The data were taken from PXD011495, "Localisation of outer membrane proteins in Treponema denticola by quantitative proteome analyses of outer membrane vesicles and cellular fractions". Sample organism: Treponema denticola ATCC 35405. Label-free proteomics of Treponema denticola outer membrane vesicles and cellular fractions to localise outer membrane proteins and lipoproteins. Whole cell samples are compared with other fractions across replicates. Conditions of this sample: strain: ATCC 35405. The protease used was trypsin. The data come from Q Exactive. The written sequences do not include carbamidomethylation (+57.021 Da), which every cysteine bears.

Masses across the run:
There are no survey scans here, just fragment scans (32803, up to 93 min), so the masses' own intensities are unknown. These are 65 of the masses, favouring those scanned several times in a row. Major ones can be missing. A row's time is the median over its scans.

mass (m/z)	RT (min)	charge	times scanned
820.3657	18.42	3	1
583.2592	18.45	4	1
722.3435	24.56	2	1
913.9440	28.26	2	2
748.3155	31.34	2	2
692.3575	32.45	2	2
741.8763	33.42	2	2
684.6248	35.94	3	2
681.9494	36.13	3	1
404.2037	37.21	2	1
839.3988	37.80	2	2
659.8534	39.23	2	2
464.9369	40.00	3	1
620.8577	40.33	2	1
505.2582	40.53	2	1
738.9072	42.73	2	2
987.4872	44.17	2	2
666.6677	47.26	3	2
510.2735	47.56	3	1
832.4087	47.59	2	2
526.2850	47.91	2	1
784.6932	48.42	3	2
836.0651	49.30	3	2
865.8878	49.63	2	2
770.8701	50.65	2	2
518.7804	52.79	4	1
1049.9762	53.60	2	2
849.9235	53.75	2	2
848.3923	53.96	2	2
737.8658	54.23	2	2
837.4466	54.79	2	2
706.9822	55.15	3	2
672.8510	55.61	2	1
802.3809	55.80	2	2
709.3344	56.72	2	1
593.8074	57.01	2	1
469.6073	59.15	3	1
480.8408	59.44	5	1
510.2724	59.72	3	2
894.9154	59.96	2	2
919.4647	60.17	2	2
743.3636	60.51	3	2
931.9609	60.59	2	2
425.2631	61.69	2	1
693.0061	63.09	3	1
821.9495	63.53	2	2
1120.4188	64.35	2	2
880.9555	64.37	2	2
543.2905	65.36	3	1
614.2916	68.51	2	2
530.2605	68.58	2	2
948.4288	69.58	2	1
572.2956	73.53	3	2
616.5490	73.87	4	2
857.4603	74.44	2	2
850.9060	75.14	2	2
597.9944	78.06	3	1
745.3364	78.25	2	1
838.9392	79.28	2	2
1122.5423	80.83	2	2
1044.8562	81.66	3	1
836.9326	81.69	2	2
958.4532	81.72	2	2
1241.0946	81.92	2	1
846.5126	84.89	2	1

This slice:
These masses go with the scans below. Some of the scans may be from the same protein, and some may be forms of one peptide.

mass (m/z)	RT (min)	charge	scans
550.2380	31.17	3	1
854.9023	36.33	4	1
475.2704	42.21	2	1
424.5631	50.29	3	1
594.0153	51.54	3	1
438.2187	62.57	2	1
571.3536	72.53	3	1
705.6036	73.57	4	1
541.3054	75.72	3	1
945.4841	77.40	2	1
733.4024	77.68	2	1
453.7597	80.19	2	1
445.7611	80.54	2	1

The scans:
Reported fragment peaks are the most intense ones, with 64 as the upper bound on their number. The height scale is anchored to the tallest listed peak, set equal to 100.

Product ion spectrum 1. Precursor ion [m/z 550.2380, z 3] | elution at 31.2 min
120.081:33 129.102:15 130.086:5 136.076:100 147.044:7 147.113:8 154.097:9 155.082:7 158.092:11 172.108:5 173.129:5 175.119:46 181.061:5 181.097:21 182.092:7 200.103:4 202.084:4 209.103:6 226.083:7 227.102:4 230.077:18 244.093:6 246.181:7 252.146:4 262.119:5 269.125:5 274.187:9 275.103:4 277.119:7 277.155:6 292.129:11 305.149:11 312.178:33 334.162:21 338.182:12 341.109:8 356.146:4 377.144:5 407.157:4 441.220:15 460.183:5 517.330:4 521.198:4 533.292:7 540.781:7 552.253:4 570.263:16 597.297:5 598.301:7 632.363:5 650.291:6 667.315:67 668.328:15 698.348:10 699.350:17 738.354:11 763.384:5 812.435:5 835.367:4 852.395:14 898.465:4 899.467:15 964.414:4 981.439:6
What each peak is: y1 at 175.119, y2 at 312.178, y3 at 441.220, y4 at 570.263, y5 at 667.315, y5^2+ at 334.162, y6 at 738.354, y7 at 852.395, y8 at 981.439, b2 at 292.129, b3 at 407.157, b4 at 521.198, y1-NH3 at 158.092, y4-H2O at 552.253, y4-NH3^2+ at 277.119, y5-NH3 at 650.291, y7-NH3 at 835.367, y8-NH3 at 964.414, b2-NH3 at 275.103, int DN-CO at 202.084, int PE at 227.102, int DN at 230.077, int QD at 244.093, int NF at 262.119, int PEE at 356.146, int DNF at 377.144, Imm-F at 120.081, Imm-Y at 136.076
Match: YQDNFENAPEEHR, probability 0.99
Source protein: HD domain protein (TDE_2279, Q73KD9)

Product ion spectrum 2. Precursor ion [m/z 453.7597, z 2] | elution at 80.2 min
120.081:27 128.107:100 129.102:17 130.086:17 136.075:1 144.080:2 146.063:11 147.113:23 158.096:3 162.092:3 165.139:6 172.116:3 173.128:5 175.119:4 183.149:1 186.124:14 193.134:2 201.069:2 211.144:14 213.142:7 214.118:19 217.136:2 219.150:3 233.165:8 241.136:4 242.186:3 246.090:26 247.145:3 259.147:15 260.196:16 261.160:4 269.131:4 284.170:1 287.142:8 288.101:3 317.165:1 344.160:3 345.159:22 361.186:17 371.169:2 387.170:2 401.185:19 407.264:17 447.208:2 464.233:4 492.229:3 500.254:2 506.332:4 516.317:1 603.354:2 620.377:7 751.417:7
What each peak is: y1 at 147.113, y2 at 260.196, y3 at 407.264, y4 at 506.332, y5 at 620.377, y6 at 751.417, b2 at 287.142, b3 at 401.185, b4 at 500.254, y1-H2O at 129.102, y1-NH3 at 130.086, y2-H2O at 242.186, y5-NH3 at 603.354, b2-H2O at 269.131, a1 at 128.107, a2 at 259.147, int NV-CO at 186.124, int NV at 214.118, int VF-CO at 219.150, int FL-CO at 233.165, int MN at 246.090, int VF at 247.145, int FL at 261.160, int MNV at 345.159, int NVF at 361.186, int MNVF at 492.229, Imm-F at 120.081
Match: (ac)-LMNVFLK, probability 0.90
Source protein: Complement C3 (C3, Q2UVX4, Bos taurus), a common contaminant

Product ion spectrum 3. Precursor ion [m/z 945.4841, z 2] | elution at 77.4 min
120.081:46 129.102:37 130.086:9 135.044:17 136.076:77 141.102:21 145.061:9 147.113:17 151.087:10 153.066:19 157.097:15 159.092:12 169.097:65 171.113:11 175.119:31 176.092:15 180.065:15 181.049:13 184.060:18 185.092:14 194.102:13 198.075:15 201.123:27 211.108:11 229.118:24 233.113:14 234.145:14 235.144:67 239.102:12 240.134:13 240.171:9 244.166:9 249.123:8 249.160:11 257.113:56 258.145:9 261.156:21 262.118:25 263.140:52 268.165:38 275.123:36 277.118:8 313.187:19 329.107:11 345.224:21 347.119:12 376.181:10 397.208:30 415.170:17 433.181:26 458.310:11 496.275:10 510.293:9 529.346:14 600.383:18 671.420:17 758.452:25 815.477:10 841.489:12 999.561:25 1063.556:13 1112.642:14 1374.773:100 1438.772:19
What each peak is: none
Match: unknown

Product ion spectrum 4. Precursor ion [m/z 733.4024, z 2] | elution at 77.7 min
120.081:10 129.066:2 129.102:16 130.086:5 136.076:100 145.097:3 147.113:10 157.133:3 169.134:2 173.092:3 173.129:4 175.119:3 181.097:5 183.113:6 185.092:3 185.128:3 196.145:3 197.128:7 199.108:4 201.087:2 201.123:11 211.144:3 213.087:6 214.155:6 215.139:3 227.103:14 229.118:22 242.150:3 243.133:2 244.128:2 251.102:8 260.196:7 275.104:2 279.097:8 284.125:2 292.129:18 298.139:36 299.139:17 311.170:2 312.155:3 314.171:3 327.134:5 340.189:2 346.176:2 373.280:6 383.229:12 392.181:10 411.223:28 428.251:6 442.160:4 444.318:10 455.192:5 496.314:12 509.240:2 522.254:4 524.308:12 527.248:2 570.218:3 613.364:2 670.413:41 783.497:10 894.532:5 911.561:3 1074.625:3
What each peak is: y1 at 147.113, y2 at 260.196, y3 at 373.280, y4 at 444.318, y6 at 670.413, y7 at 783.497, y8 at 911.561, y9 at 1074.625, b2 at 229.118, b3 at 392.181, y1-H2O at 129.102, y1-NH3 at 130.086, y8-NH3 at 894.532, a2 at 201.123, int AL-CO at 157.133, int EA-CO at 173.092, int AL at 185.128, int PE-CO at 199.108, int EA at 201.087, int IP at 211.144, int QI-CO at 214.155, int PE at 227.103, int QI at 242.150, int DY-CO at 251.102, int DY at 279.097, int YQ at 292.129, int PEA at 298.139, int YY-CO at 299.139, int EAL at 314.171, int YY at 327.134, int IPE at 340.189, int IPEA at 411.223, int DYY at 442.160, int YYQ at 455.192, int PEALL at 524.308, int DYYQ at 570.218, Imm-Y at 136.076
Match: IDYYQIPEALLK, probability 0.99
Source protein: HD domain protein (TDE_2279, Q73KD9)

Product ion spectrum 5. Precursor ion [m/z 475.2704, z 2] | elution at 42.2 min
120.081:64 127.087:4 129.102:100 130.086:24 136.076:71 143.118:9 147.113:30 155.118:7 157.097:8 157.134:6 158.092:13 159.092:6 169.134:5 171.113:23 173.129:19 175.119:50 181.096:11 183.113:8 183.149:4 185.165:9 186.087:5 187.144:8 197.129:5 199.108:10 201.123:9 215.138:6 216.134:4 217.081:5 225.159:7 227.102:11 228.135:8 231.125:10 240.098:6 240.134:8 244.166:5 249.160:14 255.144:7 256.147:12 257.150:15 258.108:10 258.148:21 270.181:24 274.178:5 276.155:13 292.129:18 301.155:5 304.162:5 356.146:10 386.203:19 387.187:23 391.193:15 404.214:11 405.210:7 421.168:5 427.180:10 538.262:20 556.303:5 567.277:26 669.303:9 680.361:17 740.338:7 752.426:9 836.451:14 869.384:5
What each peak is: y1 at 147.113, y2 at 276.155, y3 at 404.214, y4 at 567.277, y5 at 680.361, y7 at 836.451, b2 at 171.113, b3 at 270.181, y1-H2O at 129.102, y1-NH3 at 130.086, y2-H2O at 258.148, y3-H2O at 386.203, y3-NH3 at 387.187, a2 at 143.118, int LYQ at 405.210, Imm-Y at 136.076
Match: IGVLYQEK, probability 0.99
Source protein: Uncharacterized protein (TDE_0558, Q73Q85)
Likely co-fragmented peptide: LSKPEEAMFSER (3+, m/z 475.23): y1 at 175.119, b2 at 201.123, y2 at 304.162, y3 at 391.193, y4 at 538.262, y5 at 669.303, y6 at 740.338, y7 at 869.384

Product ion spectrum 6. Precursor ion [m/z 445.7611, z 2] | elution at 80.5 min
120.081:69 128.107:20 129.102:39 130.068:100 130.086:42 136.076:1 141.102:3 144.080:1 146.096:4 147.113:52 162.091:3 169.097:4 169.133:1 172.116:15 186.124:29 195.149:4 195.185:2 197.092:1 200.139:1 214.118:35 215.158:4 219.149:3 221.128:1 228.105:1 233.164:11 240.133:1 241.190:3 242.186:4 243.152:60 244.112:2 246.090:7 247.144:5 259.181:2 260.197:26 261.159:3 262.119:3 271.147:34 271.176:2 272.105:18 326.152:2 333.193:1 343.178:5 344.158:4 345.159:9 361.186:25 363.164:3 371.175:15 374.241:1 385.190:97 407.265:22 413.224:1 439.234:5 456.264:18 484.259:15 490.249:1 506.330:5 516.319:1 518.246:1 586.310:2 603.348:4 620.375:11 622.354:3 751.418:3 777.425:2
Compared with scan 2, this peptide measures about 16.00 Da lighter. Recurring here: scan 2's y1, y2, y3, y4, y5 and y6. Shifted by that mass: scan 2's b2 to 271.147, b3 to 385.190, b4 to 484.259.
What each peak is: y1 at 147.113, y2 at 260.197, y3 at 407.265, y4 at 506.330, y5 at 620.375, y6 at 751.418, b2 at 271.147, b3 at 385.190, b4 at 484.259, y1-H2O at 129.102, y1-NH3 at 130.086, y2-H2O at 242.186, y5-NH3 at 603.348, a2 at 243.152, a4 at 456.264, int NV-CO at 186.124, int NV at 214.118, int VF-CO at 219.149, int FL-CO at 233.164, int MN at 246.090, int VF at 247.144, int FL at 261.159, int MNV at 345.159, int NVF at 361.186, Imm-F at 120.081
Match: (+26)-LMNVFLK, probability 0.90
Source protein: Complement C3 (C3, Q2UVX4, Bos taurus), a common contaminant

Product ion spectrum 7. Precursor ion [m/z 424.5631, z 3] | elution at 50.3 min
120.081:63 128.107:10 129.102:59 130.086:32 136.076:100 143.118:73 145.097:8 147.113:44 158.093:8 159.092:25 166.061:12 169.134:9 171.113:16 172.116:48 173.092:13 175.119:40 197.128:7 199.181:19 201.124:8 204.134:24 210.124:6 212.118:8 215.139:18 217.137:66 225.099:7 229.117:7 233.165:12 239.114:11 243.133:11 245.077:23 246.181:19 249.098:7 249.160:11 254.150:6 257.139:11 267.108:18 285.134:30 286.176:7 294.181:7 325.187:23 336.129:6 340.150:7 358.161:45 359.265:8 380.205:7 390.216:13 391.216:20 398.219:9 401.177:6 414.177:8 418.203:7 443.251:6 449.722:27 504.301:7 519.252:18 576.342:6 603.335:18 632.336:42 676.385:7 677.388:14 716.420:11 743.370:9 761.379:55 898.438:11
What each peak is: y1 at 175.119, y3 at 418.203, y4 at 519.252, y5 at 632.336, y6 at 761.379, y7 at 898.438, y7^2+ at 449.722, y1-NH3 at 158.093, y3-NH3 at 401.177, y6-H2O at 743.370, a2 at 199.181, int LFH at 398.219, int FHE at 414.177, Imm-F at 120.081
Match: ILFHELTNER, probability 0.99
Source protein: Small ribosomal subunit Rsm22 (TDE_0081, Q73RK7)

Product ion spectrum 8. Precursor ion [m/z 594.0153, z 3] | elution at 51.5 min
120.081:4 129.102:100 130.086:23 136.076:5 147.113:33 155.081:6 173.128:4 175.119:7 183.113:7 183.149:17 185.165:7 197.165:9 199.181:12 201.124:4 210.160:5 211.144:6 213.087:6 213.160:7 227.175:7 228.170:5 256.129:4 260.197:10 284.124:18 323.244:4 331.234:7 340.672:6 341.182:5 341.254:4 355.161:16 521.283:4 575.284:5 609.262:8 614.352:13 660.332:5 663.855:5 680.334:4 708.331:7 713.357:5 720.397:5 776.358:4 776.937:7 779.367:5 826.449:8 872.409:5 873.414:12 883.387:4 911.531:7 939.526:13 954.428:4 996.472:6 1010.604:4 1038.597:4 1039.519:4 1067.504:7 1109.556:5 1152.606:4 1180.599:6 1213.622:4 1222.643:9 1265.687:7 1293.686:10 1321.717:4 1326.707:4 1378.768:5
What each peak is: y1 at 147.113, y2 at 260.197, y3 at 331.234, y6 at 614.352, y10^2+ at 521.283, y12 at 1213.622, y13 at 1326.707, y13^2+ at 663.855, y14^2+ at 720.397, y15^2+ at 776.937, b2 at 228.170, b3 at 341.254, b9 at 1010.604, y1-H2O at 129.102, y1-NH3 at 130.086, b2-H2O at 210.160, b2-NH3 at 211.144, b3-H2O at 323.244, int PGE at 284.124, int PGEA at 355.161
Match: KVIIIGDRDGVPGEAIK, probability 0.99
Source protein: Glycine/sarcosine/betaine reductase complex component A (grdA, Q73PQ2)

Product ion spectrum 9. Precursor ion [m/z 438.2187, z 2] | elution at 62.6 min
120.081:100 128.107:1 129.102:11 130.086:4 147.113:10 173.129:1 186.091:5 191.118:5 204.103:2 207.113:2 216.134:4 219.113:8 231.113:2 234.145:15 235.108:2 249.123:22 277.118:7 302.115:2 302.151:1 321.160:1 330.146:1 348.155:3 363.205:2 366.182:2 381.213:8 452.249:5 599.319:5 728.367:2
What each peak is: y1 at 147.113, y2 at 234.145, y3 at 381.213, y4 at 452.249, y5 at 599.319, y6 at 728.367, b2 at 277.118, y1-H2O at 129.102, y1-NH3 at 130.086, y2-H2O at 216.134, y3-H2O at 363.205, a2 at 249.123, int FA-CO at 191.118, int FS-CO at 207.113, int FA at 219.113, int FS at 235.108, int EFA-H2O at 330.146, int EFA at 348.155, int FAF at 366.182, Imm-F at 120.081
Match: FEFAFSK, probability 0.99
Source protein: HD domain protein (TDE_2279, Q73KD9)

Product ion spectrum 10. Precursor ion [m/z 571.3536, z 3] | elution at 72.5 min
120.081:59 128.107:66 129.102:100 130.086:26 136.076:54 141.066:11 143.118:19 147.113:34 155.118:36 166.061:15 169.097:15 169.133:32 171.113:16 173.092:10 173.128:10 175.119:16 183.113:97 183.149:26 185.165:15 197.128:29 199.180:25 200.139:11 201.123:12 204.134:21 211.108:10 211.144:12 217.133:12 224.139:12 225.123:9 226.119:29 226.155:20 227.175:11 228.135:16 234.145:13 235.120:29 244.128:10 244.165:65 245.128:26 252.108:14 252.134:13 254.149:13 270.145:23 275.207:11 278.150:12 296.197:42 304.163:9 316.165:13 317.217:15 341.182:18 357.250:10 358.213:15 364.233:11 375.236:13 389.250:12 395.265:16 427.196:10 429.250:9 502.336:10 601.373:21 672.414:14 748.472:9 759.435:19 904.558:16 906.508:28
What each peak is: y1 at 147.113, y2 at 275.207, y3 at 389.250, y4 at 502.336, y6 at 748.472, y8 at 904.558, b2 at 183.113, b3 at 296.197, b4 at 395.265, y1-H2O at 129.102, y1-NH3 at 130.086, a2 at 155.118, int GVF at 304.163, Imm-F at 120.081
Match: (+26)-VGLVAVDKGVFVLNKK, probability 0.85; else something unlisted, probability 0.15
Source protein: Complement C3 (C3, Q2UVX4, Bos taurus), a common contaminant

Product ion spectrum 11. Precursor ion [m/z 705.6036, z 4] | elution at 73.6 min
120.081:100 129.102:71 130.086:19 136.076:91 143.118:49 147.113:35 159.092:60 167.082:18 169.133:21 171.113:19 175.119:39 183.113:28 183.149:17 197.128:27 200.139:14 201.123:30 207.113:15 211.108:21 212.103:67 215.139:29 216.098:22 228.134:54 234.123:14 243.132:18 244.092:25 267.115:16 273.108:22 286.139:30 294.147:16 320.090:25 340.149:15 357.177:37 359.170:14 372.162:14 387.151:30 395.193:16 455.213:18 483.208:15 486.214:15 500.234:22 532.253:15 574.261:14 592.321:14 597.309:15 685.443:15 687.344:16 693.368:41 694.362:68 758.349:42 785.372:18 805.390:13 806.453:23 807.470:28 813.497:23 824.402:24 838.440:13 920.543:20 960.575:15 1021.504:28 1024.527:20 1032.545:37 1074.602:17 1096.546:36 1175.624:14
What each peak is: none
Match: not identified

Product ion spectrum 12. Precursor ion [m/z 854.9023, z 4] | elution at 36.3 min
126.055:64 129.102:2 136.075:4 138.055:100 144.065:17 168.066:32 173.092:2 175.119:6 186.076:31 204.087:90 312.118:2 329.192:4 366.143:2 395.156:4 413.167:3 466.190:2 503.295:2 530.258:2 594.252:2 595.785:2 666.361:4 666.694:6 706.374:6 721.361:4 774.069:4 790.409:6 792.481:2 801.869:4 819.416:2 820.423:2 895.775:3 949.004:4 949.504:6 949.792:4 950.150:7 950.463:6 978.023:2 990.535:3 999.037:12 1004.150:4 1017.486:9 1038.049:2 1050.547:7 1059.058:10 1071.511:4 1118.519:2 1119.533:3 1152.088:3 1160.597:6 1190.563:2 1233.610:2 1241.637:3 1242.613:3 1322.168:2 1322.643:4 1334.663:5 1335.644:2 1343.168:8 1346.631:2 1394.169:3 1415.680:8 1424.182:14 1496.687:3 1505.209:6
What each peak is: none
Match: unassigned

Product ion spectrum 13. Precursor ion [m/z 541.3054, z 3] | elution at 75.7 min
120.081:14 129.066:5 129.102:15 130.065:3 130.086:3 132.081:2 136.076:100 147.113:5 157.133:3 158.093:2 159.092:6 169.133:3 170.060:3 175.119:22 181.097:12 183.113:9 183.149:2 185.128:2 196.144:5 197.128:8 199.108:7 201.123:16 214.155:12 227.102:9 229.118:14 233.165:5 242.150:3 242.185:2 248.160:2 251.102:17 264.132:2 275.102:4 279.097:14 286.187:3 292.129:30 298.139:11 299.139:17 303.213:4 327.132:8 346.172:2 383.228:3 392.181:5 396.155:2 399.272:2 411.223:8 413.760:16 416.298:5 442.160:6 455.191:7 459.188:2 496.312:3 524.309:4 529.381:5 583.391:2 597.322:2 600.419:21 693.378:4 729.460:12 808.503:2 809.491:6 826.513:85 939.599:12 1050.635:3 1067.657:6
Against scan 4, this peptide measures about 156.10 Da heavier. Shared peaks include that scan's b2 and b3. Shifted by that mass: scan 4's y1 to 303.213 (y2 here), y2 to 416.298 (y3 here), y3 to 529.381 (y4 here), y4 to 600.419 (y5 here), y6 to 826.513 (y7 here).
What each peak is: y1 at 175.119, y2 at 303.213, y3 at 416.298, y4 at 529.381, y5 at 600.419, y6 at 729.460, y7 at 826.513, y7^2+ at 413.760, y8 at 939.599, y9 at 1067.657, b2 at 229.118, b3 at 392.181, y1-NH3 at 158.093, y2-NH3 at 286.187, y3-NH3 at 399.272, y5-NH3 at 583.391, y7-H2O at 808.503, y7-NH3 at 809.491, y9-NH3 at 1050.635, a2 at 201.123, int AL-CO at 157.133, int AL at 185.128, int PE-CO at 199.108, int QI-CO at 214.155, int PE at 227.102, int QI at 242.150, int LK at 242.185, int DY-CO at 251.102, int YQ-CO at 264.132, int DY at 279.097, int YQ at 292.129, int PEA at 298.139, int YY-CO at 299.139, int YY at 327.132, int IPEA at 411.223, int DYY at 442.160, int YYQ at 455.191, int PEALL at 524.309, Imm-Y at 136.076
Match: IDYYQIPEALLKR, probability 0.99
Source protein: HD domain protein (TDE_2279, Q73KD9)

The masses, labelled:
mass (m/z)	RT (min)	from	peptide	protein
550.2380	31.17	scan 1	YQDNFENAPEEHR	HD domain protein (Q73KD9)
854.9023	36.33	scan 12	not assigned	-
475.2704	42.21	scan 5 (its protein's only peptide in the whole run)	IGVLYQEK	Uncharacterized protein (Q73Q85) (rests on one peptide)
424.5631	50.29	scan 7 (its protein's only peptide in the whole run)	ILFHELTNER	Small ribosomal subunit Rsm22 (Q73RK7) (rests on one peptide)
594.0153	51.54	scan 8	KVIIIGDRDGVPGEAIK	grdA
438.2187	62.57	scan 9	FEFAFSK	HD domain protein (Q73KD9)
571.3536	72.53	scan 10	(+26)-VGLVAVDKGVFVLNKK	C3 of Bos taurus, a contaminant
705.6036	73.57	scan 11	not assigned	-
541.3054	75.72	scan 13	IDYYQIPEALLKR	HD domain protein (Q73KD9)
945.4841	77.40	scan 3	not assigned	-
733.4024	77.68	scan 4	IDYYQIPEALLK	HD domain protein (Q73KD9)
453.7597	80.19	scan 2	(ac)-LMNVFLK	C3 of Bos taurus, a contaminant
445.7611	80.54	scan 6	(+26)-LMNVFLK	C3 of Bos taurus, a contaminant

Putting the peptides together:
- Scans 1, 4, 9 and 13: 4 peptides of HD domain protein (TDE_2279, Q73KD9). These scans cover residues 430-442, 462-474 and 490-496 of its 496 residues.
- Scans 2, 6 and 10: 2 peptides of Complement C3 (C3, Q2UVX4, Bos taurus), a common contaminant. These scans cover residues 591-606 and 789-795 of its 1661 residues.